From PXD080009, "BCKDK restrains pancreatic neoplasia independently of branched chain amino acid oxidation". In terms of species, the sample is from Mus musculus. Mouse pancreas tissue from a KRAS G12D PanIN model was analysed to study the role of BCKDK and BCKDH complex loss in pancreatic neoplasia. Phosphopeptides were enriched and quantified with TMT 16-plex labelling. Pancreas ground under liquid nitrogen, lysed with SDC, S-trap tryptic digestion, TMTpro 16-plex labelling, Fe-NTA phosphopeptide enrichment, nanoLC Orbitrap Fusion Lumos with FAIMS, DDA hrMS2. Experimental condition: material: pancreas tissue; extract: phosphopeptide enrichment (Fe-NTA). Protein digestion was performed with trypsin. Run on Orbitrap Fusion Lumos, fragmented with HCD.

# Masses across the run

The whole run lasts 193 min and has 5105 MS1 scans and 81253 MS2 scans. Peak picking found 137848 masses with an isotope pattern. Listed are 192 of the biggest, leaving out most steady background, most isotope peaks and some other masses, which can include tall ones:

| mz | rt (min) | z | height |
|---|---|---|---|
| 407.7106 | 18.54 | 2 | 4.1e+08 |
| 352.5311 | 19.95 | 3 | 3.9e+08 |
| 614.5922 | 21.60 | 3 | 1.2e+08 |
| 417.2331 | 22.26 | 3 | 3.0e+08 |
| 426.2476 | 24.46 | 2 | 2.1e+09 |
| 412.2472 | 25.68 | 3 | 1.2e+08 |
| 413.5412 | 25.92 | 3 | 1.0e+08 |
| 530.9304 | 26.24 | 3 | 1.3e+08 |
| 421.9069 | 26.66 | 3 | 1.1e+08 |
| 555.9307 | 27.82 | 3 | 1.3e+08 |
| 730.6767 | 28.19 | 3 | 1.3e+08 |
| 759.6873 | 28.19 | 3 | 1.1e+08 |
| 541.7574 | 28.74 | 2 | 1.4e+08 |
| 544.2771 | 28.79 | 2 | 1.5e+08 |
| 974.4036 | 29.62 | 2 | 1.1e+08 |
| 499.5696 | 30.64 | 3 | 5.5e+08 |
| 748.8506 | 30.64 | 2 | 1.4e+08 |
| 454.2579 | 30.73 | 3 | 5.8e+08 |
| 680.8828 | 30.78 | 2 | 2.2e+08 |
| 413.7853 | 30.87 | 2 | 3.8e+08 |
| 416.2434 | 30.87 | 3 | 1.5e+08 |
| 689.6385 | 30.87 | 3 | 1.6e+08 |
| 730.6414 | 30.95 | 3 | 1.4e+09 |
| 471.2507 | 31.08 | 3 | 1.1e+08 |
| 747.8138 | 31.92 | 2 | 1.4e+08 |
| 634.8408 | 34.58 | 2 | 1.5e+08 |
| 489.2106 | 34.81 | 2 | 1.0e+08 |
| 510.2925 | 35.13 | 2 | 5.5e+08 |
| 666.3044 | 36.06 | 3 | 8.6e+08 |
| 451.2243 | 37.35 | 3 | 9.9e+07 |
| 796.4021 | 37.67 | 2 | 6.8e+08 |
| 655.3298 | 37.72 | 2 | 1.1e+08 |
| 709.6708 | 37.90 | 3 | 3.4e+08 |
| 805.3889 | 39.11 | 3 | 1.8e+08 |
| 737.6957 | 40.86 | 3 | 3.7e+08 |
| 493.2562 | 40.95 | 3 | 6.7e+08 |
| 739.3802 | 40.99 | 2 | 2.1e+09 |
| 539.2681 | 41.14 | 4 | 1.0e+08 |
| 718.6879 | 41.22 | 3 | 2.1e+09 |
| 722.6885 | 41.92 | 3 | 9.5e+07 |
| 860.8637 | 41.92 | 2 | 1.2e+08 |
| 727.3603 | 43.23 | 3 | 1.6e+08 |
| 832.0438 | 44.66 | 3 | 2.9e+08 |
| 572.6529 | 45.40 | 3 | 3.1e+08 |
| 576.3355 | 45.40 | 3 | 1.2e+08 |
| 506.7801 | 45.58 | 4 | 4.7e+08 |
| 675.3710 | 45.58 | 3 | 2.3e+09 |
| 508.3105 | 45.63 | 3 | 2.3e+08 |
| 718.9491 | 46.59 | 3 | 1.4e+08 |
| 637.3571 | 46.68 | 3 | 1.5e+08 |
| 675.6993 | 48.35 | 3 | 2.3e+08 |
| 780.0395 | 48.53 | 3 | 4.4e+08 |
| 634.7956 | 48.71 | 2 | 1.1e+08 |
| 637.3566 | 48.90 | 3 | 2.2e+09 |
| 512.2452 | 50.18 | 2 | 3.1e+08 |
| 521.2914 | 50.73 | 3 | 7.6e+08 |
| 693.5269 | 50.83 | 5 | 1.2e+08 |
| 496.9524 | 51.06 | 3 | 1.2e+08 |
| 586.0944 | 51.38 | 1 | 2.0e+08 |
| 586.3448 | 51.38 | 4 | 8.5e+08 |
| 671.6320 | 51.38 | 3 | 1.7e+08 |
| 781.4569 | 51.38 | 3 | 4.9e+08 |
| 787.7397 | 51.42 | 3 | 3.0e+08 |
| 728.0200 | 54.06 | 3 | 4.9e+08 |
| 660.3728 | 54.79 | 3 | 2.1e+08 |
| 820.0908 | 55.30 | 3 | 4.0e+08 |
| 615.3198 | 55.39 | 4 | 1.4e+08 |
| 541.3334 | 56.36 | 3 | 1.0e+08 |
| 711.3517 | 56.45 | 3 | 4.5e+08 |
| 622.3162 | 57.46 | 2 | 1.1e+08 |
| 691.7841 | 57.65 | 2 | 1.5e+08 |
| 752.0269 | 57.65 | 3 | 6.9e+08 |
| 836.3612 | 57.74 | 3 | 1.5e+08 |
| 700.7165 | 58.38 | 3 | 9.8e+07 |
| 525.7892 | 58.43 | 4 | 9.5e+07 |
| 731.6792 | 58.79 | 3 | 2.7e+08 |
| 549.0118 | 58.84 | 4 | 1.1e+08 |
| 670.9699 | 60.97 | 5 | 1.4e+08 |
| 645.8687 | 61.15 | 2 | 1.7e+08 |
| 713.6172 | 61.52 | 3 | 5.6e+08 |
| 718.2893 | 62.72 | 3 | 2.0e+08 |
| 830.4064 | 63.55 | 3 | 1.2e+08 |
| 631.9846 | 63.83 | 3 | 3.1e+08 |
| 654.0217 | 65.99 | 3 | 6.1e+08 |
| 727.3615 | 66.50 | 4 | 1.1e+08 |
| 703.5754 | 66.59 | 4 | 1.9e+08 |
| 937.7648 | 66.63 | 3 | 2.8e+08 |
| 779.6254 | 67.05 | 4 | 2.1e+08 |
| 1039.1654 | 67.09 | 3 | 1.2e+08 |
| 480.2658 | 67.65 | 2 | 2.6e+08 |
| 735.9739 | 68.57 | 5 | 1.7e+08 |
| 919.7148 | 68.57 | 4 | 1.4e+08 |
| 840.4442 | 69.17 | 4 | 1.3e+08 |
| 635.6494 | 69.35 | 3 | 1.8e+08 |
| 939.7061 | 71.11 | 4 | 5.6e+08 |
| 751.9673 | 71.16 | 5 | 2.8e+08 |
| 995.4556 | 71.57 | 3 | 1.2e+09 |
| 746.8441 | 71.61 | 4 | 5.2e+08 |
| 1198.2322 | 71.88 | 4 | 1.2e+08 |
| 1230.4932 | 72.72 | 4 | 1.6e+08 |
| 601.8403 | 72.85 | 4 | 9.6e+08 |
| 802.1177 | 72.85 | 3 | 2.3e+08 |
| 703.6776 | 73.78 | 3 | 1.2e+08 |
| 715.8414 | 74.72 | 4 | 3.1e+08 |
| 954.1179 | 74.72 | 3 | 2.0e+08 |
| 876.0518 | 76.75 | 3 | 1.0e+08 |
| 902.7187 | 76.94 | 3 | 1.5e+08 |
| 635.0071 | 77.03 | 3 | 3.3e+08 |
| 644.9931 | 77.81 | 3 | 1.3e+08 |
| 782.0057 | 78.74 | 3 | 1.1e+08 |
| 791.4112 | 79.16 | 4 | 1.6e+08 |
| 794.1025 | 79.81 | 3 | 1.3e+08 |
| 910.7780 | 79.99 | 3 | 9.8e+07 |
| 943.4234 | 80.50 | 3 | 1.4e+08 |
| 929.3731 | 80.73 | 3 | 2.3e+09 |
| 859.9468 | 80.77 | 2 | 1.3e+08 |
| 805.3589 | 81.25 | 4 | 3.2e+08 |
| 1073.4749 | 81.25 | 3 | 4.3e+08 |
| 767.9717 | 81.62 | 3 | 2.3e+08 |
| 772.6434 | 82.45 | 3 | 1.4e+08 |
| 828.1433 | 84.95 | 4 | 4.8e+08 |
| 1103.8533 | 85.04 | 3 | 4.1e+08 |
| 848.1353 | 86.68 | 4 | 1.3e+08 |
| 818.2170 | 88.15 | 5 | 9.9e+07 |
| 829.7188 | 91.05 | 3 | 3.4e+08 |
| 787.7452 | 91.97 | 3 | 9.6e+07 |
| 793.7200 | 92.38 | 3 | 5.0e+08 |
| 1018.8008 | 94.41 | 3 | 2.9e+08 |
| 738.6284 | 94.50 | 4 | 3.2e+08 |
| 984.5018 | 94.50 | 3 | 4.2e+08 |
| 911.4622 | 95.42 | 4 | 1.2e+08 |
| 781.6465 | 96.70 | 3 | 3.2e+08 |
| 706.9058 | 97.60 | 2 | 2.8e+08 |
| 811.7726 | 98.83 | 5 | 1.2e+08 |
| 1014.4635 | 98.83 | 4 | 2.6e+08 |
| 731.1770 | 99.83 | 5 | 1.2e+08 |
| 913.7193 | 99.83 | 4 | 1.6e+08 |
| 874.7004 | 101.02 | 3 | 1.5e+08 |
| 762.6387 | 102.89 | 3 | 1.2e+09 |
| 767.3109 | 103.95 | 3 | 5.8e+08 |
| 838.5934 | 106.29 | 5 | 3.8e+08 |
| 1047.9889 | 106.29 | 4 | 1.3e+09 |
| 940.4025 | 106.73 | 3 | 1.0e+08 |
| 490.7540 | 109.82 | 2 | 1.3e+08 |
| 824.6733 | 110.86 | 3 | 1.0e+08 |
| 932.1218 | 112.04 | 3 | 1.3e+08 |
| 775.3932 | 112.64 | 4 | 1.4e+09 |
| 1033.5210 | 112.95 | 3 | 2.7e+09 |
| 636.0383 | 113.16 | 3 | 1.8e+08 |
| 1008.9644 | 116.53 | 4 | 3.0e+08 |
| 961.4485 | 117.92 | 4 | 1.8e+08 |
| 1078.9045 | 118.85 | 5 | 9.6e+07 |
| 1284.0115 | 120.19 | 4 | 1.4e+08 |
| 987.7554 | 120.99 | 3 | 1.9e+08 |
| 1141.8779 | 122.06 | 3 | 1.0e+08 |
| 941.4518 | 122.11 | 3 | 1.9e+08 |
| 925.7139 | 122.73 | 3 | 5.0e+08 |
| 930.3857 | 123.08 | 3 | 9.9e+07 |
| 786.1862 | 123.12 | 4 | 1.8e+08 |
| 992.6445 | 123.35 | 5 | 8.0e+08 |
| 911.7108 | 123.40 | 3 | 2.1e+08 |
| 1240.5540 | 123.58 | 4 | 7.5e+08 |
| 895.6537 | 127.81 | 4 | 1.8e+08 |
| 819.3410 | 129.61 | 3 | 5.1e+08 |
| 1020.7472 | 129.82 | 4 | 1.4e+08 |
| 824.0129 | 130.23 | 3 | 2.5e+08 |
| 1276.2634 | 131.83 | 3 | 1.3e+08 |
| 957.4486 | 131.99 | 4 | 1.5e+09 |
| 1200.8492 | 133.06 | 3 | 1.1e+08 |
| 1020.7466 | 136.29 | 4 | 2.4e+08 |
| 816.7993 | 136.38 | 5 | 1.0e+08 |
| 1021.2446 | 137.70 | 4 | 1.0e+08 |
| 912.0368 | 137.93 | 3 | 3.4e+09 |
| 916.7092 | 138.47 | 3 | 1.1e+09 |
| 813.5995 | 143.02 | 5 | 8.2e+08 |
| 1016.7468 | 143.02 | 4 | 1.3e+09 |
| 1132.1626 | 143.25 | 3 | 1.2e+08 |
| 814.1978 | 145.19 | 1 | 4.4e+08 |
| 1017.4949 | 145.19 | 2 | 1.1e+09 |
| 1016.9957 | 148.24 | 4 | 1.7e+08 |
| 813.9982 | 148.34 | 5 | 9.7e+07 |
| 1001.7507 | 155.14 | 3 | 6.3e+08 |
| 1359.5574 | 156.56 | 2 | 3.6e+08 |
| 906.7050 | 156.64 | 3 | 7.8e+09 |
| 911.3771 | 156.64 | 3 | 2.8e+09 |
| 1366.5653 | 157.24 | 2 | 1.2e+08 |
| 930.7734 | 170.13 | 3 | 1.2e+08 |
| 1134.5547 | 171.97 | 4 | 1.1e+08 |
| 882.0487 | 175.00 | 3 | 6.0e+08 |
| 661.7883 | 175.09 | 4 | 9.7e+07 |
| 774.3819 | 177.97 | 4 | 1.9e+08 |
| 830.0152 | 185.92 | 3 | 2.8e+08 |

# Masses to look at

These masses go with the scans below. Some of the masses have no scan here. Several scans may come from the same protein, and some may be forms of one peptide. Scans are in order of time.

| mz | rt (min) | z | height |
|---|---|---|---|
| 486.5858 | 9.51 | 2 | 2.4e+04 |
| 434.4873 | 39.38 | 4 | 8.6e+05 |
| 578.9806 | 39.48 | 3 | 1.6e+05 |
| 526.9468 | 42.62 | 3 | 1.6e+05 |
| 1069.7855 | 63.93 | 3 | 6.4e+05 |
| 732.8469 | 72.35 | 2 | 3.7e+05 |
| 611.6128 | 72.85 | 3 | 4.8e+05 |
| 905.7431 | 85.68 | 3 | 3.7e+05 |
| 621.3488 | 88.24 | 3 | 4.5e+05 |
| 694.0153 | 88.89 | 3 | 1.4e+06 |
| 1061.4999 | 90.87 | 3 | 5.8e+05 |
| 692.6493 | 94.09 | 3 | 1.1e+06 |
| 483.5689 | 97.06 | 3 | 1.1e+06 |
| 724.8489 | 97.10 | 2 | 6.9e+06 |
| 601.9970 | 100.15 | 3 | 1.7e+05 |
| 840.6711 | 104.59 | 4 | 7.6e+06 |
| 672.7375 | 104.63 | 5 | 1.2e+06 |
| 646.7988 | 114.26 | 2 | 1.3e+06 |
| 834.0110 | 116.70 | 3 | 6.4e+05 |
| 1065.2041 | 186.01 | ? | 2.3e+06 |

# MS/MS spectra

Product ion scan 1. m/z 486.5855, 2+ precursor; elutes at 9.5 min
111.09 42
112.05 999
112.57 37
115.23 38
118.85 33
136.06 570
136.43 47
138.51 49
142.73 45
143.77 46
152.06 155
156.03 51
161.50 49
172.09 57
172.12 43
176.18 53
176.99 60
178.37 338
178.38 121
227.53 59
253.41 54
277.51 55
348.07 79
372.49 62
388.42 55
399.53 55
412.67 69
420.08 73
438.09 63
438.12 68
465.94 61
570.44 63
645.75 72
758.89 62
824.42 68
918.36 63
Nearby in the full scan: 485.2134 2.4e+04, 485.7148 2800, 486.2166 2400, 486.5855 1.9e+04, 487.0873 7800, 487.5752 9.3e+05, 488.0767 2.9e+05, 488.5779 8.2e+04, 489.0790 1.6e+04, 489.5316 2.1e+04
Explained peaks: no assignments
Sequence: unassigned

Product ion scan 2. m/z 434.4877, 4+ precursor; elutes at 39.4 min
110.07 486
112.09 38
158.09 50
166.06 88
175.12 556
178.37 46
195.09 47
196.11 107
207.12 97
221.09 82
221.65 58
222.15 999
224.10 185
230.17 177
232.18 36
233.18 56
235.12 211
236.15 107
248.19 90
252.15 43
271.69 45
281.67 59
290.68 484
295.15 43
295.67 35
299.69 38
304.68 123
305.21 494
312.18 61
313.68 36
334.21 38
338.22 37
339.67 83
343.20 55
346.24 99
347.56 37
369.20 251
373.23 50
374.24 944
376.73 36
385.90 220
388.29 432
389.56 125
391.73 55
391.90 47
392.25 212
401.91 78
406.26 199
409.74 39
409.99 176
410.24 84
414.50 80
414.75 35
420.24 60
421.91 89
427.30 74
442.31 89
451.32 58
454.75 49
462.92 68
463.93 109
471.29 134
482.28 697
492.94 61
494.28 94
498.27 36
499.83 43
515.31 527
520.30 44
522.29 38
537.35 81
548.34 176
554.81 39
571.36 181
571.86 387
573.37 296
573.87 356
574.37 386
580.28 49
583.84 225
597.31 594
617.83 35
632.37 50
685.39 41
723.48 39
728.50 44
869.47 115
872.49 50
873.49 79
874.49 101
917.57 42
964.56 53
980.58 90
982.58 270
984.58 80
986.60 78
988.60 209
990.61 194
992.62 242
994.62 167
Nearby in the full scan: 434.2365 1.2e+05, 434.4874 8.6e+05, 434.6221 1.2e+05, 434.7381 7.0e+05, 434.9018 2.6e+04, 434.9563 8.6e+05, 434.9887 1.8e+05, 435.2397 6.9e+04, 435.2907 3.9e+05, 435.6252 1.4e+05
Explained peaks:
175.12  y1 +R
312.18  y2 +H
369.20  y3 +G
482.28  y4 +L
597.31  y5 +D
515.31  y6++ +K[TMTpro]
583.84  y7++ +H
389.56  y7+++
632.37  y8++ +P
421.91  y8+++
158.09  y1-NH3
295.15  y2-NH3
580.28  y5-NH3
471.29  b2-H3PO4
304.68  b3-H3PO4++
409.99  prec-H3PO4++++
685.39  internal-HK[TMTpro]D
110.07  immonium H
112.09  immonium R-NH3
305.21  intact tag
410.24  prec-H3PO4++++ M+1
Sequence: [TMTpro]-S[Phospho]PHK[TMTpro]DLGHR
How sure: 0.99

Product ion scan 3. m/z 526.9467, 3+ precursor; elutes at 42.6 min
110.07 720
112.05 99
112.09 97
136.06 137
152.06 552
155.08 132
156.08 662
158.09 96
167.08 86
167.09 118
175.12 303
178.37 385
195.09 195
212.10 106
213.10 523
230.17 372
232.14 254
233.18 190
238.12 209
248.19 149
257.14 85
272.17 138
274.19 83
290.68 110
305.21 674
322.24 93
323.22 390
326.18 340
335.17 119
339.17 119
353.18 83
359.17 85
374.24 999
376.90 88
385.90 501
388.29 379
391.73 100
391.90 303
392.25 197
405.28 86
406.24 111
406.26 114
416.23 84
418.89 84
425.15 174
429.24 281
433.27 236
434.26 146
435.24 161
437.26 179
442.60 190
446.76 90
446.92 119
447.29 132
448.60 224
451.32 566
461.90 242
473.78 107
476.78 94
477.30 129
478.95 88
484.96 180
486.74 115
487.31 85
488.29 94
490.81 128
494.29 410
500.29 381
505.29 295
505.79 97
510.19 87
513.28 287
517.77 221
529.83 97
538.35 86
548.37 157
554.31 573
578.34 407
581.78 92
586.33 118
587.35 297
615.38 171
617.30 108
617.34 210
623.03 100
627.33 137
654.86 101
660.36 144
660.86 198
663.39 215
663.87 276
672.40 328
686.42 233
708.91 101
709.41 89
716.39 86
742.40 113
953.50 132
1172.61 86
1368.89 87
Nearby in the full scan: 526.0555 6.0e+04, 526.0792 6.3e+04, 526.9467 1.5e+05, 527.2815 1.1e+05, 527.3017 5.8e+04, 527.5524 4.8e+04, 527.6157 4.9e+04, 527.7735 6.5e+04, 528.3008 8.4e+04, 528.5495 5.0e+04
Compared with scan 2, the neutral mass is about 156.10 Da lighter. Moved by the same mass, divided by the ion's charge: that scan's y2 to 156.08 (y1 here), y3 to 213.10 (y2 here), y4 to 326.18 (y3 here), y6++ to 437.26 (y5++ here), y7++ to 505.79 (y6++ here).
Explained peaks:
156.08  y1 +H
213.10  y2 +G
326.18  y3 +L
437.26  y5++ +K[TMTpro]D
505.79  y6++ +H
554.31  y7++ +P
627.33  b5++
195.09  y2-H2O
212.10  y4-H2O++
578.34  b5-H3PO4++
663.39  b7-H3PO4++
494.29  prec-H3PO4+++
110.07  immonium H
305.21  intact tag
Sequence: [TMTpro]-S[Phospho]PHK[TMTpro]DLGH
How sure: 0.99

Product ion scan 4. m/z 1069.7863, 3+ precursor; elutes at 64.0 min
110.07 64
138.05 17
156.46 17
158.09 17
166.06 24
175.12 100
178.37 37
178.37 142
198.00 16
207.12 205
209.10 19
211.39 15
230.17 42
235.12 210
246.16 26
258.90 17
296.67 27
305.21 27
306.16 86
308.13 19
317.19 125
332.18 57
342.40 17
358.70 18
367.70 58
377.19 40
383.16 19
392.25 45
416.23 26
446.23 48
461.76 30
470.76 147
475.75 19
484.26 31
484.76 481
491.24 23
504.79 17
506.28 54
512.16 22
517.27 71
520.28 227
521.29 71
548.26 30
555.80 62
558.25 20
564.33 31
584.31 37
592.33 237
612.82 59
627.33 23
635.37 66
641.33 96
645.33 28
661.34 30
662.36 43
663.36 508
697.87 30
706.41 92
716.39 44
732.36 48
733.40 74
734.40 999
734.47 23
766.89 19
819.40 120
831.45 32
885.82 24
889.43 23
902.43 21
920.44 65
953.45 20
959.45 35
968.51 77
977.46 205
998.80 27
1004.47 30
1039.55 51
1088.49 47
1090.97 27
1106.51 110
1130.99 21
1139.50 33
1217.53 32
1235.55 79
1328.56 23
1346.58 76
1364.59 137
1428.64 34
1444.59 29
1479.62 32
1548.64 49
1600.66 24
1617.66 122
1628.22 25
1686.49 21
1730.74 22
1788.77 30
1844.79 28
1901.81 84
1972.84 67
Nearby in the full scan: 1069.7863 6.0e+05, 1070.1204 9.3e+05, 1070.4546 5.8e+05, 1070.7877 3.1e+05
Explained peaks:
175.12  y1 +R
246.16  y2 +A
317.19  y3 +A
446.23  y4 +E
517.27  y5 +A
645.33  y6 +Q
732.36  y7 +S
819.40  y8 +S
920.44  y9 +T
977.46  y10 +G
1106.51  y11 +E
1235.55  y12 +E
1364.59  y13 +E
1479.62  y14 +D
392.25  b1 +[TMTpro]-S
521.29  b2 +E
592.33  b3 +A
663.36  b4 +A
734.40  b5 +A
831.45  b6 +P
968.51  b7 +H
484.76  b7++
1039.55  b8 +A
520.28  b8++
555.80  b9++ +A
584.31  b10++ +G
612.82  b11++ +G
641.33  b12++ +G
697.87  b13++ +L
158.09  y1-NH3
902.43  y9-H2O
959.45  y10-H2O
1088.49  y11-H2O
1217.53  y12-H2O
1346.58  y13-H2O
1548.64  y15-H3PO4
716.39  b5-H2O
475.75  b7-H2O++
564.33  a3
635.37  a4
706.41  a5
207.12  internal-PH-CO
209.10  internal-HA
235.12  internal-PH
306.16  internal-APH
377.19  internal-AAPH
491.24  internal-PHAAGG
110.07  immonium H
305.21  intact tag
Sequence: [TMTpro]-SEAAAPHAAGGGLS[Phospho]S[Phospho]DEEEGTSSQAEAAR
How sure: 0.99

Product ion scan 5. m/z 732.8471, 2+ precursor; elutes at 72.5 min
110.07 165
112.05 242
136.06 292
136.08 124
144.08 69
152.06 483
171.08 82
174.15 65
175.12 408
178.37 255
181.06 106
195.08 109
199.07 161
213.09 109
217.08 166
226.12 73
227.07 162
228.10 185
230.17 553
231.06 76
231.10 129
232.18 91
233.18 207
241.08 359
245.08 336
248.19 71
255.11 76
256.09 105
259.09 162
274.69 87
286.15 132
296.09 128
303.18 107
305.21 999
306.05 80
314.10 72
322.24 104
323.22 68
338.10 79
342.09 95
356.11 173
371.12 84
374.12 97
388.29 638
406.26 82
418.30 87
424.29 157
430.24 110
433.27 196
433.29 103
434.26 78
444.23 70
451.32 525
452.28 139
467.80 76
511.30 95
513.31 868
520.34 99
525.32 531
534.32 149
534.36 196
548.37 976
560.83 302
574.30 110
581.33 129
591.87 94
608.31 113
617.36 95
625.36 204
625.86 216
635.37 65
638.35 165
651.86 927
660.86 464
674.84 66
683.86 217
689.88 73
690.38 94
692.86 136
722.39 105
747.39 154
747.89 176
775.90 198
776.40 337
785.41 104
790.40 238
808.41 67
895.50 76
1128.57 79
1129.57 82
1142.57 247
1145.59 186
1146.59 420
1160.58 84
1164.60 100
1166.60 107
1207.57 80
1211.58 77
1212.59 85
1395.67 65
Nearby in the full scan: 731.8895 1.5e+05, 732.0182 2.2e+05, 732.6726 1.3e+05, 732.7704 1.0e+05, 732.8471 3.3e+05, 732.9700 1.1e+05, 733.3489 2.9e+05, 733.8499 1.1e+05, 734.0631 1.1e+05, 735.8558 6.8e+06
Explained peaks:
175.12  y1 +R
303.18  y2 +Q
513.31  y4 +PL
452.28  b1 +[TMTpro]-F
581.33  b2 +E
638.35  b3 +G
286.15  y2-NH3
424.29  a1
683.86  prec-H3PO4++
305.21  intact tag
Sequence: [TMTpro]-FEGM[Oxidation]S[Phospho]PLQR
How sure: 0.90

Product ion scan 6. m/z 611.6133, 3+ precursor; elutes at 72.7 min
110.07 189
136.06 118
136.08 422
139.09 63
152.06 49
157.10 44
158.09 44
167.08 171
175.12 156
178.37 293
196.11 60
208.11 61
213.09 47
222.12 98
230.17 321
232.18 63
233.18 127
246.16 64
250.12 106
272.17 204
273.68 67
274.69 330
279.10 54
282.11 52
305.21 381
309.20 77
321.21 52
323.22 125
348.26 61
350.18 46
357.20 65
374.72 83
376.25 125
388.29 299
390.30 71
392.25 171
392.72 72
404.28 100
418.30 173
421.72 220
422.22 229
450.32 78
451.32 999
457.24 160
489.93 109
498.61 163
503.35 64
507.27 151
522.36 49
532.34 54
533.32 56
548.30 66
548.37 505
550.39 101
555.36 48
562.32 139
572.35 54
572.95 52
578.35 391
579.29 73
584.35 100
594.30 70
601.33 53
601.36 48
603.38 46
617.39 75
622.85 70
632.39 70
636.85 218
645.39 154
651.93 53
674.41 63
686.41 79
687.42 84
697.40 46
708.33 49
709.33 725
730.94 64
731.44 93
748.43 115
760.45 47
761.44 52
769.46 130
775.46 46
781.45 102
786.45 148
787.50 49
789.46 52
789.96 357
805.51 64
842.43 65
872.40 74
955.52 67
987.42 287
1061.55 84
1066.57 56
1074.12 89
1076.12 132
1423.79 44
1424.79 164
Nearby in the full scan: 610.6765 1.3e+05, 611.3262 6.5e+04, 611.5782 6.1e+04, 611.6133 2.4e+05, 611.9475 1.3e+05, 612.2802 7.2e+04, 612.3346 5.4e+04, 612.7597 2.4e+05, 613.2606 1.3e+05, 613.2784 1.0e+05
Explained peaks:
451.32  y1 +K[TMTpro]
548.37  y2 +P
274.69  y2++
392.25  b1 +[TMTpro]-S
507.27  b2 +D
594.30  b3 +S
709.33  b4 +D
872.40  b5 +Y
987.42  b6 +D
617.39  y3-H3PO4
309.20  y3-H3PO4++
748.43  y4-H3PO4
374.72  y4-H3PO4++
136.08  immonium Y
305.21  intact tag
Sequence: [TMTpro]-SDSDYDMS[Phospho]PK[TMTpro]
How sure: 0.99

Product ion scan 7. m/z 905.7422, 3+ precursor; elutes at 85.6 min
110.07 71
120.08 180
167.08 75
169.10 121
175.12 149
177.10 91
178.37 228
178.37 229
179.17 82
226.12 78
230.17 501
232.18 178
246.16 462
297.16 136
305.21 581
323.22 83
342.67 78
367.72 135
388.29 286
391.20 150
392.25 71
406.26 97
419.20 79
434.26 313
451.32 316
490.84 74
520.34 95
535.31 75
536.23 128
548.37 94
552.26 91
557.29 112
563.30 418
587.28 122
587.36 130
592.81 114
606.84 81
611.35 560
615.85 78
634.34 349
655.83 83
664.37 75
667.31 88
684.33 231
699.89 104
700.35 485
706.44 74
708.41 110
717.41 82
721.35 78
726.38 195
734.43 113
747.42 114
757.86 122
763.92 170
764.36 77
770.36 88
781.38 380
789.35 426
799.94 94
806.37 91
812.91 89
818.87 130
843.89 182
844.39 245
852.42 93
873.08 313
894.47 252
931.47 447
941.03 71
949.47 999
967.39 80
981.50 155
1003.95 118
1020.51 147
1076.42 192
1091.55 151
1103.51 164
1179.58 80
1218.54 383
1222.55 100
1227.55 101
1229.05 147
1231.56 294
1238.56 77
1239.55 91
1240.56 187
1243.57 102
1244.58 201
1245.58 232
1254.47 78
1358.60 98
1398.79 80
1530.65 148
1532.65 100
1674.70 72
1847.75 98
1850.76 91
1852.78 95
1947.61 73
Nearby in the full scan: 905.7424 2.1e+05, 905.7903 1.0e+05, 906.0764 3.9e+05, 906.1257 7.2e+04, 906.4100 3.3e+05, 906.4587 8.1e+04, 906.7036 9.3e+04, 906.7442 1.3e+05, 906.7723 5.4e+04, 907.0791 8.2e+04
Explained peaks:
451.32  y1 +K[TMTpro]
611.35  y2 +C[Carbamidomethyl]
726.38  y3 +D
894.47  y5 +PA
981.50  y6 +S
700.35  y9++ +FRD
757.86  y10++ +D
843.89  y12++ +GD
434.26  b1 +[TMTpro]-E
563.30  b2 +E
634.34  b3 +A
747.42  b4 +L
806.37  y11-H2O++
931.47  b6-H3PO4
1103.51  b8-H3PO4
1218.54  b9-H3PO4
818.87  b12-H3PO4++
1003.95  b16-H3PO4++
406.26  a1
535.31  a2
873.08  prec-H3PO4+++
419.20  internal-DFR
120.08  immonium F
305.21  intact tag
844.39  y12++ M+1
Sequence: [TMTpro]-EEALS[Phospho]DGDDFRDSPADC[Carbamidomethyl]K[TMTpro]
How sure: 0.99

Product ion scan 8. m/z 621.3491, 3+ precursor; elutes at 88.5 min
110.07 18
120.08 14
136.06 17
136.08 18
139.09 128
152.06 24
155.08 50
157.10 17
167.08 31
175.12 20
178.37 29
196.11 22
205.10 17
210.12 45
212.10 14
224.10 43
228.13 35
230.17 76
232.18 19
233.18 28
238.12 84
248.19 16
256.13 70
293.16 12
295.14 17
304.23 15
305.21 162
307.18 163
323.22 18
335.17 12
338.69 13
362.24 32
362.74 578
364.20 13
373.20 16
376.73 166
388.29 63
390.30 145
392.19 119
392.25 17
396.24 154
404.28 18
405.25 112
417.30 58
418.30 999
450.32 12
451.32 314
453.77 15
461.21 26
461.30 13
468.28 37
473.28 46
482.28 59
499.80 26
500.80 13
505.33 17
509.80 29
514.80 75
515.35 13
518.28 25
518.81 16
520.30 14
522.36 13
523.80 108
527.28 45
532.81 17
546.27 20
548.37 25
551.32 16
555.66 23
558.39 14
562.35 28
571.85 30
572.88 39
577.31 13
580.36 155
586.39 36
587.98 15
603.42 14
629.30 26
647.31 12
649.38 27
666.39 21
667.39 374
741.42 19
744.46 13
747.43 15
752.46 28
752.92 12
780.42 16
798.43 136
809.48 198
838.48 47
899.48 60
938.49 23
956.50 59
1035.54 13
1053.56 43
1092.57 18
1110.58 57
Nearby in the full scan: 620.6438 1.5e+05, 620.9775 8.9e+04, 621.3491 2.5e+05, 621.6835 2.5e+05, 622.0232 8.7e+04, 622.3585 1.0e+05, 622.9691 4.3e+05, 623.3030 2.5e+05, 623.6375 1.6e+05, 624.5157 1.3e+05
Explained peaks:
175.12  y1 +R
752.46  y6
376.73  y6++
809.48  y7 +G
405.25  y7++
482.28  y4-NH3
120.08  immonium F
Sequence: [TMTpro]-QTFSWVGRPLPNR
How sure: 0.35
Competing matches: [TMTpro]-GEYRLQTEEK[TMTpro] as its M+1 isotope - 0.05; something else - 0.60
More than one sequence is compatible with the scan.

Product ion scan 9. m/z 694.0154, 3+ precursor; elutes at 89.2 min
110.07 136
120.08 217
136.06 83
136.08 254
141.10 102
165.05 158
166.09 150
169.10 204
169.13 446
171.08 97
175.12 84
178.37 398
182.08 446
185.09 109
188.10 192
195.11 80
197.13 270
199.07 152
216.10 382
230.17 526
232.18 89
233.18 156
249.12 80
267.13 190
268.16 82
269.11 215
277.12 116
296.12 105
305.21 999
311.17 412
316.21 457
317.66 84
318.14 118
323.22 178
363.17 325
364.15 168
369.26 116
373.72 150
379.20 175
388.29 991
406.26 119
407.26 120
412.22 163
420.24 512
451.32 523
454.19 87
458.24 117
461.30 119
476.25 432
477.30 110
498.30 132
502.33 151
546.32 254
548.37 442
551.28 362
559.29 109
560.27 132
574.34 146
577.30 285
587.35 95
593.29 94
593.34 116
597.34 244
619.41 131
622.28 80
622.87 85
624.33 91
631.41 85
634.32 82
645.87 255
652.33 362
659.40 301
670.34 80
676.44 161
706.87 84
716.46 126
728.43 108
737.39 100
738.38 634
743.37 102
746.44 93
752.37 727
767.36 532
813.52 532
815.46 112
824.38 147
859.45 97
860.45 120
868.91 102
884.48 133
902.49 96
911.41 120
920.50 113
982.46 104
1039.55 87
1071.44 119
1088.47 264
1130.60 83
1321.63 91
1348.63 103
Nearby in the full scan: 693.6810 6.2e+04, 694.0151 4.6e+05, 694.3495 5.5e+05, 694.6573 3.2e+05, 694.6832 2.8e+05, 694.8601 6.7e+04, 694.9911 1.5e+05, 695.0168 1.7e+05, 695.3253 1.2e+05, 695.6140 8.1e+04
Explained peaks:
451.32  y1 +K[TMTpro]
659.40  y3 +PE[Dehydrated]
746.44  y4 +S
373.72  y4++
920.50  y6 +SS
420.24  b1 +[TMTpro]-D
670.34  b3 +YS
728.43  y4-H2O
815.46  y5-H2O
902.49  y6-H2O
652.33  b3-H2O
136.08  immonium Y
305.21  intact tag
Sequence: [TMTpro]-DYSSQSSTSSSPE[Dehydrated]K[TMTpro]
How sure: 0.25
Competing matches: [TMTpro]-DYSSQSSTSSS[Dehydrated]PEK[TMTpro] - 0.15; something else - 0.60
Localization is not certain.

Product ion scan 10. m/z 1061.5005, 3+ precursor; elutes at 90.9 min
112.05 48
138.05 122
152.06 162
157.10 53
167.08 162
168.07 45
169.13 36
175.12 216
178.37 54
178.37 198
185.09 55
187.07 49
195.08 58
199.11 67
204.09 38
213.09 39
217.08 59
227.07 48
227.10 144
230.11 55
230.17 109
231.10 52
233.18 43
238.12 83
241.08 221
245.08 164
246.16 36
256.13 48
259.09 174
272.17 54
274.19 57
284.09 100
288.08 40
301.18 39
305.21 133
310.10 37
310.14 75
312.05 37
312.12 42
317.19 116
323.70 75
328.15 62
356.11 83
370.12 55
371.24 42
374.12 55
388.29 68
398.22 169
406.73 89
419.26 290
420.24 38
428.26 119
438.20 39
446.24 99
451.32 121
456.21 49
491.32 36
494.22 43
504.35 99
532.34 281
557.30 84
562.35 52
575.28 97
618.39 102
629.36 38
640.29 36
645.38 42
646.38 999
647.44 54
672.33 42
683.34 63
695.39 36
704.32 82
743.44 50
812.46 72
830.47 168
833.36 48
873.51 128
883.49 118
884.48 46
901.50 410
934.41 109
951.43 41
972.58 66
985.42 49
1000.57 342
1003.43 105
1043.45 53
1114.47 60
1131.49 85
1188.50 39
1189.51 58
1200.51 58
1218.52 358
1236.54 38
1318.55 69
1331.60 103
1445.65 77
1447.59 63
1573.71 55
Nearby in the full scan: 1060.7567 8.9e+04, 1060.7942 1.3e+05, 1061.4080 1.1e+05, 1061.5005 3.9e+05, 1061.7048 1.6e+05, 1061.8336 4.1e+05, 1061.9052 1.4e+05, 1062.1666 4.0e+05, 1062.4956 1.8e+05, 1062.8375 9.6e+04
Explained peaks:
175.12  y1 +R
246.16  y2 +A
317.19  y3 +A
446.24  y4 +E
575.28  y5 +E
704.32  y6 +E
833.36  y7 +E
934.41  y8 +T
419.26  b1 +[TMTpro]-N
532.34  b2 +L
646.38  b3 +N
743.44  b4 +P
830.47  b5 +S
901.50  b6 +A
1000.57  b7 +V
1003.43  y9-H3PO4
1131.49  y10-H3PO4
1218.52  y11-H3PO4
1331.60  y12-H3PO4
1445.65  y13-H3PO4
1573.71  y14-H3PO4
629.36  b3-NH3
812.46  b5-H2O
883.49  b6-H2O
884.48  b6-NH3
504.35  a2
618.39  a3
873.51  a6
972.58  a7
157.10  internal-PS-CO
167.08  internal-PS-H2O
185.09  internal-PS
199.11  internal-PE-CO
213.09  internal-ET-H2O
227.10  internal-PE
230.11  internal-TQ
231.10  internal-ET
238.12  internal-PSA-H2O
241.08  internal-EE-H2O
256.13  internal-PSA
259.09  internal-EE
310.14  internal-PET-H2O
328.15  internal-PET
456.21  internal-PETQ
640.29  internal-PSPETQ
683.34  internal-PETQNL
305.21  intact tag
Sequence: [TMTpro]-NLNPSAVPSPETQNLSQS[Phospho]TEEEEAAR
How sure: 0.95

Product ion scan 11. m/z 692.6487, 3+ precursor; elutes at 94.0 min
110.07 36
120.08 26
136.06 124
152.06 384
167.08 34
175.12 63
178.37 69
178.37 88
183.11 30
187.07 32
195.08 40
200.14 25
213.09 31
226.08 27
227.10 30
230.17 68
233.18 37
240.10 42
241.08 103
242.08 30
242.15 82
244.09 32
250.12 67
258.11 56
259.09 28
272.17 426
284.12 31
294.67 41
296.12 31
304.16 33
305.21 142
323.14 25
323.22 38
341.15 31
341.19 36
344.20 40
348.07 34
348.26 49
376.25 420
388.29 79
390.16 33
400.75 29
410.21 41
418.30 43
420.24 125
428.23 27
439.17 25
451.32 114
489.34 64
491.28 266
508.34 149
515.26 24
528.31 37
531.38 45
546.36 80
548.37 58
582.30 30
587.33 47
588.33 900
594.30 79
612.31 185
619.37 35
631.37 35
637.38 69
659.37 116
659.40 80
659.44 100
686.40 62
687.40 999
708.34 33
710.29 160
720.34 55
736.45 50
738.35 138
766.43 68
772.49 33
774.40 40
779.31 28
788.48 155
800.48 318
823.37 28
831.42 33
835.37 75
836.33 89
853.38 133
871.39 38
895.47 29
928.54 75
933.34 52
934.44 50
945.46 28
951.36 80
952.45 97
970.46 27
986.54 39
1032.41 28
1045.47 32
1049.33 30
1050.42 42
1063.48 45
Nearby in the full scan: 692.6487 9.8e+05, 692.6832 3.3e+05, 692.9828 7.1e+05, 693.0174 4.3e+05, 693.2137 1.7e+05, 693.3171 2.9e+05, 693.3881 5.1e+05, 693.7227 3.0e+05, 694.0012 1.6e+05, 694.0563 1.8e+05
Explained peaks:
175.12  y1 +R
272.17  y2 +P
439.17  y3 +S[Phospho]
710.29  y6 +PSS
1049.33  y9 +DGS[Phospho]
376.25  b1 +[TMTpro]-A
588.33  b3 +PD
687.40  b4 +V
800.48  b5 +L
928.54  b6 +Q
341.19  y3-H3PO4
428.23  y4-H3PO4
515.26  y5-H3PO4
612.31  y6-H3PO4
779.31  y7-H3PO4
390.16  y7-H3PO4++
836.33  y8-H3PO4
951.36  y9-H3PO4
1050.42  y10-H3PO4
348.26  a1
659.40  a4
772.49  a5
213.09  internal-PD
242.15  internal-LQ
305.21  intact tag
Sequence: [TMTpro]-APDVLQVDGS[Phospho]PSSS[Phospho]PR
How sure: 0.98

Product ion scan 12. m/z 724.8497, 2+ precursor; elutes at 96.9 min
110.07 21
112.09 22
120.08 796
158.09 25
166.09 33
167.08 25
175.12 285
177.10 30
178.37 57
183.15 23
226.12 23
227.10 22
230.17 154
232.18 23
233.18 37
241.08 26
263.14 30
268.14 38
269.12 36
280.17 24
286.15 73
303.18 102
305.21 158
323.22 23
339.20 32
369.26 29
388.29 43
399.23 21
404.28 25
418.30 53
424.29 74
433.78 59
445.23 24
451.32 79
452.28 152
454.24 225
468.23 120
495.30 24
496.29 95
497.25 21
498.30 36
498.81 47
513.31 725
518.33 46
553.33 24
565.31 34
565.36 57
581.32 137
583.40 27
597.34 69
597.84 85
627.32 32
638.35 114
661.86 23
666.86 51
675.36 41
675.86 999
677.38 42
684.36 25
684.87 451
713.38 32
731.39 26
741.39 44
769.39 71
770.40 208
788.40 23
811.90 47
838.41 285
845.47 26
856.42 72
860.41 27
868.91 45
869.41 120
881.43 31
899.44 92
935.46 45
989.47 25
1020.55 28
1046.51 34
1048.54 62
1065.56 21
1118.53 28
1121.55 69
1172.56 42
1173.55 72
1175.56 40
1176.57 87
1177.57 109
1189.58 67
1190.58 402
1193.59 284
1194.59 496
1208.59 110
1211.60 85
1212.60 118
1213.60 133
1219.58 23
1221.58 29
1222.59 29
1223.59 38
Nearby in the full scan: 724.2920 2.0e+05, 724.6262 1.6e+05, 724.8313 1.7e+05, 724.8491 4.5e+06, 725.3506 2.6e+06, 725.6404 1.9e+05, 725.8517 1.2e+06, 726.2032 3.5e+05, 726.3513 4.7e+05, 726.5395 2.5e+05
Compared with scan 5, the neutral mass is about 15.99 Da lighter. The peaks in common include that scan's b1, b2, b3, y1, y2 and y4.
Explained peaks:
175.12  y1 +R
303.18  y2 +Q
513.31  y4 +PL
452.28  b1 +[TMTpro]-F
581.32  b2 +E
638.35  b3 +G
769.39  b4 +M
158.09  y1-NH3
286.15  y2-NH3
399.23  y3-NH3
495.30  y4-H2O
496.29  y4-NH3
713.38  y6-H3PO4
770.40  y7-H3PO4
899.44  y8-H3PO4
838.41  b5-H3PO4
935.46  b6-H3PO4
1048.54  b7-H3PO4
424.29  a1
553.33  a2
741.39  a4
675.86  prec-H3PO4++
339.20  internal-PLQ
112.09  immonium R-NH3
120.08  immonium F
305.21  intact tag
Sequence: [TMTpro]-FEGMS[Phospho]PLQR
How sure: 0.99

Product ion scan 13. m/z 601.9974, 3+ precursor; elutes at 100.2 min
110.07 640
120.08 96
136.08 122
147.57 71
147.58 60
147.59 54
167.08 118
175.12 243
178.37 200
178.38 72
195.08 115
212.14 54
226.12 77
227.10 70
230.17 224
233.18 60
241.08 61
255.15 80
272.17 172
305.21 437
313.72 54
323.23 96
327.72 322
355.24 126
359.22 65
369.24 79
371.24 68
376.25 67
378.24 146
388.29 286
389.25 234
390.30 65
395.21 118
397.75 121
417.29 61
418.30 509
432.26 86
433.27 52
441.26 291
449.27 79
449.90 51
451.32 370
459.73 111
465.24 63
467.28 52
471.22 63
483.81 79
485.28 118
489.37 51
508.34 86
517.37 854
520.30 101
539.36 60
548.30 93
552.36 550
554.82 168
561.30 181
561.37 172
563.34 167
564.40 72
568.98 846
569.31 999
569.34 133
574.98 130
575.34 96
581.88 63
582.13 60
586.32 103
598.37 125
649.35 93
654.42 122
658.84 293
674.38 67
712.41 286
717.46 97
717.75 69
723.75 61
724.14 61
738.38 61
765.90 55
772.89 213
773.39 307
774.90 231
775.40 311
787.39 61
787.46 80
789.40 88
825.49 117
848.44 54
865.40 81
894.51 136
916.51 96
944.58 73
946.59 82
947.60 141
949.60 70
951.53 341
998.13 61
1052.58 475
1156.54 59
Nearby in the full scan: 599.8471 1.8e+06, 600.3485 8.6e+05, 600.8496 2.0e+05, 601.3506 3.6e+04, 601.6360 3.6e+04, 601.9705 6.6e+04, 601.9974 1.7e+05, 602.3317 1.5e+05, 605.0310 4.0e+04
Explained peaks:
175.12  y1 +R
272.17  y2 +P
371.24  y3 +V
485.28  y4 +N
598.37  y5 +I
712.41  y6 +N
825.49  y7 +L
418.30  b1 +[TMTpro]-L
517.37  b2 +V
654.42  b3 +H
327.72  b3++
378.24  b4++ +T
255.15  y2-NH3
894.51  y8-H3PO4
951.53  y9-H3PO4
1052.58  y10-H3PO4
369.24  b4-H2O++
397.75  b5-H2O++
441.26  b6-H3PO4++
554.82  b8-H3PO4++
390.30  a1
489.37  a2
569.34  prec-H3PO4+++
110.07  immonium H
305.21  intact tag
Sequence: [TMTpro]-LVHTGS[Phospho]LNINVPR
How sure: 0.95

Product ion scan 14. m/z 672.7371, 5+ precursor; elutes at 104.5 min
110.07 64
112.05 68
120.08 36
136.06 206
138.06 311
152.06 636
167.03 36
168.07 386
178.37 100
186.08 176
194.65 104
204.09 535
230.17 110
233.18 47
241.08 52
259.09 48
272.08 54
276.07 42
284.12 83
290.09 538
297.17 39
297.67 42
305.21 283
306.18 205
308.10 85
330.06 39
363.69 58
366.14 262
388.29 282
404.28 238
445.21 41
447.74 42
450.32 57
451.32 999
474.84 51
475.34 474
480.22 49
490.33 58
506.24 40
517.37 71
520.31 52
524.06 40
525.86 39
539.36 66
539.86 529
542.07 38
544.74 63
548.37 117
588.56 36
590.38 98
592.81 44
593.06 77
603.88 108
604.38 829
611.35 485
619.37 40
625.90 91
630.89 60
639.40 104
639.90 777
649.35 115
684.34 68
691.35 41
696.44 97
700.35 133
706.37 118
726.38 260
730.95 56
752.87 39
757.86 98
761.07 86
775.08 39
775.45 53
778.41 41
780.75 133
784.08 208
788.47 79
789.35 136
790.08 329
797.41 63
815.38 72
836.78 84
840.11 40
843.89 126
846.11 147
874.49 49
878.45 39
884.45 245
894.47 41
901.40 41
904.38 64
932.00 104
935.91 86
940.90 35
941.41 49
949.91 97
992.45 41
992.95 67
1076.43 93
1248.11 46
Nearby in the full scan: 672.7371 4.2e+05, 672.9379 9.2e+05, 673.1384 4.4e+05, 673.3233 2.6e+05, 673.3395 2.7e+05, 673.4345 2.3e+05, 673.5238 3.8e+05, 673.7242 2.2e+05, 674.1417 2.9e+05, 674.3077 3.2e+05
Against scan 7, this peptide measures about 644.44 Da heavier. The peaks in common include scan 7's y1, y2, y3, y5, y9++, y10++ and y12++.
Explained peaks:
451.32  y1 +K[TMTpro]
611.35  y2 +C[Carbamidomethyl]
306.18  y2++
726.38  y3 +D
363.69  y3++
797.41  y4 +A
894.47  y5 +P
447.74  y5++
700.35  y9++
757.86  y10++ +D
815.38  y11++ +D
843.89  y12++ +G
901.40  y13++ +D
404.28  b1 +[TMTpro]-V
517.37  b2 +L
475.34  b3++ +K[TMTpro]
539.86  b4++ +E
604.38  b5++ +E
639.90  b6++ +A
696.44  b7++ +L
297.67  y2-NH3++
691.35  y9-H2O++
935.91  y14-H3PO4++
992.45  y15-H3PO4++
630.89  b6-H2O++
730.95  b8-H3PO4++
788.47  b9-H3PO4++
874.49  b11-H3PO4++
932.00  b12-H3PO4++
241.08  internal-EE-H2O
259.09  internal-EE
276.07  internal-DC[Carbamidomethyl]
284.12  internal-PAD
506.24  internal-FRDS
120.08  immonium F
305.21  intact tag
992.95  y15-H3PO4++ M+1
Sequence: [TMTpro]-VLK[TMTpro]EEALS[Phospho]DGDDFRDSPADC[Carbamidomethyl]K[TMTpro]
How sure: 0.99

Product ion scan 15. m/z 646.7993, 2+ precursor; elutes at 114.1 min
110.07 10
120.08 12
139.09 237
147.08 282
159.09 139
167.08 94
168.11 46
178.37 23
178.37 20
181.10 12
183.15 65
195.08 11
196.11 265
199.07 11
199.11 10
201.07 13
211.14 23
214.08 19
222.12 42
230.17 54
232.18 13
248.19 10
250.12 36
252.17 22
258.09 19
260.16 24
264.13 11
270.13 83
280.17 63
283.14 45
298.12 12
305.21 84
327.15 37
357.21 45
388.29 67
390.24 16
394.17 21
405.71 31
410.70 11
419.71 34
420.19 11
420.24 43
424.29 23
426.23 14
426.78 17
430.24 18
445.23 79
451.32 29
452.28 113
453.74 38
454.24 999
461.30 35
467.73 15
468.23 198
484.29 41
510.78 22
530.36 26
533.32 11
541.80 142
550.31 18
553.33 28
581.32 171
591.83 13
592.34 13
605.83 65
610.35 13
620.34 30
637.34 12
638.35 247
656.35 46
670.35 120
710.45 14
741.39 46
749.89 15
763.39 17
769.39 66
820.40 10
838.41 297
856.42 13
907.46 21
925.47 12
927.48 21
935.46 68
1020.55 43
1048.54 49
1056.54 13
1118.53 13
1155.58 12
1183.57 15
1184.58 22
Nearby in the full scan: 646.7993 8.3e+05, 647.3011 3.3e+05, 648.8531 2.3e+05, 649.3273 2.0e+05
Against scan 12, the neutral mass is about 156.10 Da lighter. Recurring here: scan 12's b1, b2, b3 and b4. Shifted by that mass: scan 12's y2 to 147.08 (y1 here), y4 to 357.21 (y3 here).
Explained peaks:
147.08  y1 +Q
260.16  y2 +L
357.21  y3 +P
452.28  b1 +[TMTpro]-F
581.32  b2 +E
638.35  b3 +G
769.39  b4 +M
426.23  y4-H3PO4
620.34  b3-H2O
838.41  b5-H3PO4
935.46  b6-H3PO4
1048.54  b7-H3PO4
424.29  a1
553.33  a2
610.35  a3
741.39  a4
120.08  immonium F
305.21  intact tag
Sequence: [TMTpro]-FEGMS[Phospho]PLQ
How sure: 0.99

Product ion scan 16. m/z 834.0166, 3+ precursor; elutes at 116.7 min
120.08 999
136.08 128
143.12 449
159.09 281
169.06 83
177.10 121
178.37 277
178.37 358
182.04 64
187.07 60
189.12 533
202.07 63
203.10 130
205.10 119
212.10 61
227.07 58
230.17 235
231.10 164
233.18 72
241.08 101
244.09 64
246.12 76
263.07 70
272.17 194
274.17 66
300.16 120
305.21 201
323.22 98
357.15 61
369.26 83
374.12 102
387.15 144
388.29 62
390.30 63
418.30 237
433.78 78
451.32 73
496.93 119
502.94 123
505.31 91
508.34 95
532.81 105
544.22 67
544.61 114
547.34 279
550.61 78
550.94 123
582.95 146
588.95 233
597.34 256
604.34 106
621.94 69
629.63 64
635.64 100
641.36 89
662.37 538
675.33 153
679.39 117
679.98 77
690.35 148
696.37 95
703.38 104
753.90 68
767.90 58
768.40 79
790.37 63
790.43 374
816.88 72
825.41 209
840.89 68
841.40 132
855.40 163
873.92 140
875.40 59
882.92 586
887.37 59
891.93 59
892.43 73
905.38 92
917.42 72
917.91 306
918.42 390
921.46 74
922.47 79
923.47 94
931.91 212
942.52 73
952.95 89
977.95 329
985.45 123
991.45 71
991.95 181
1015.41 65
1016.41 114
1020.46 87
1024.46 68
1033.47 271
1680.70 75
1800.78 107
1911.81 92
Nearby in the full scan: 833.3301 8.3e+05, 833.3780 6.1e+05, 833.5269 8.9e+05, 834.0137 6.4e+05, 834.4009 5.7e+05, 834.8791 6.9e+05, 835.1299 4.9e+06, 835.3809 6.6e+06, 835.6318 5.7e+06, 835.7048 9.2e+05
Explained peaks: no assignments
Sequence: unidentified

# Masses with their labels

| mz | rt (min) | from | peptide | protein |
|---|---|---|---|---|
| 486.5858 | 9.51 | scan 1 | unknown | - |
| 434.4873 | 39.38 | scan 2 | [TMTpro]-S[Phospho]PHK[TMTpro]DLGHR | Ubxn7 |
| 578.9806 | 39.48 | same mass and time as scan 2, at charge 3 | [TMTpro]-S[Phospho]PHK[TMTpro]DLGHR | Ubxn7 |
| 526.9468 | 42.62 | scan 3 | [TMTpro]-S[Phospho]PHK[TMTpro]DLGH | Ubxn7 |
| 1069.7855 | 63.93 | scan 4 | [TMTpro]-SEAAAPHAAGGGLS[Phospho]S[Phospho]DEEEGTSSQAEAAR | Xpc |
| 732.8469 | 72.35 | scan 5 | [TMTpro]-FEGM[Oxidation]S[Phospho]PLQR | Bola1 |
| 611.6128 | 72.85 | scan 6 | [TMTpro]-SDSDYDMS[Phospho]PK[TMTpro] | Pde4a |
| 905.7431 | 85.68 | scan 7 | [TMTpro]-EEALS[Phospho]DGDDFRDSPADC[Carbamidomethyl]K[TMTpro] | Xpc |
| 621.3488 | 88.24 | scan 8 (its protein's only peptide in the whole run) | [TMTpro]-QTFSWVGRPLPNR (only a guess) | Orc1, if the peptide is right (rests on one peptide) |
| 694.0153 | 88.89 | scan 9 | [TMTpro]-DYSSQSSTSSSPE[Dehydrated]K[TMTpro] (only a guess) | Ank3, if the peptide is right |
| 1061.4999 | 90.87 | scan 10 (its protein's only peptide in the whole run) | [TMTpro]-NLNPSAVPSPETQNLSQS[Phospho]TEEEEAAR | Cd300lg (rests on one peptide) |
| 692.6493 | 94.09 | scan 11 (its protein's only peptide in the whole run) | [TMTpro]-APDVLQVDGS[Phospho]PSSS[Phospho]PR | Cux1 (rests on one peptide) |
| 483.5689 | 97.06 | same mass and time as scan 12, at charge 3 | [TMTpro]-FEGMS[Phospho]PLQR | Bola1 |
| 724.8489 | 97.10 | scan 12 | [TMTpro]-FEGMS[Phospho]PLQR | Bola1 |
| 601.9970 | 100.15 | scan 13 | [TMTpro]-LVHTGS[Phospho]LNINVPR | Pde4a |
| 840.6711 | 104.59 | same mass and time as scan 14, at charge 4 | [TMTpro]-VLK[TMTpro]EEALS[Phospho]DGDDFRDSPADC[Carbamidomethyl]K[TMTpro] | Xpc |
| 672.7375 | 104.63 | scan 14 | [TMTpro]-VLK[TMTpro]EEALS[Phospho]DGDDFRDSPADC[Carbamidomethyl]K[TMTpro] | Xpc |
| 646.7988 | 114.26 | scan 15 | [TMTpro]-FEGMS[Phospho]PLQ | Bola1 |
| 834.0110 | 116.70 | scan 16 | unknown | - |
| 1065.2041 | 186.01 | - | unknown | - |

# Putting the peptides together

- Scans 2 and 3: 2 peptides of UBX domain-containing protein 7 (Ubxn7, Q6P5G6). These scans cover residues 328-336 of its 467 residues.
- Scans 4, 7 and 14: 3 peptides of DNA repair protein complementing XP-C cells homolog (Xpc, P51612). These scans cover residues 86-106 and 862-890 of its 930 residues.
- Scans 5, 12 and 15: 2 peptides of BolA-like protein 1 (Bola1, Q9D8S9). These scans cover residues 77-85 of its 137 residues.
- Scans 6 and 13: 2 peptides of 3',5'-cyclic-AMP phosphodiesterase 4A (Pde4a, O89084). These scans cover residues 145-154 and 328-340 of its 844 residues.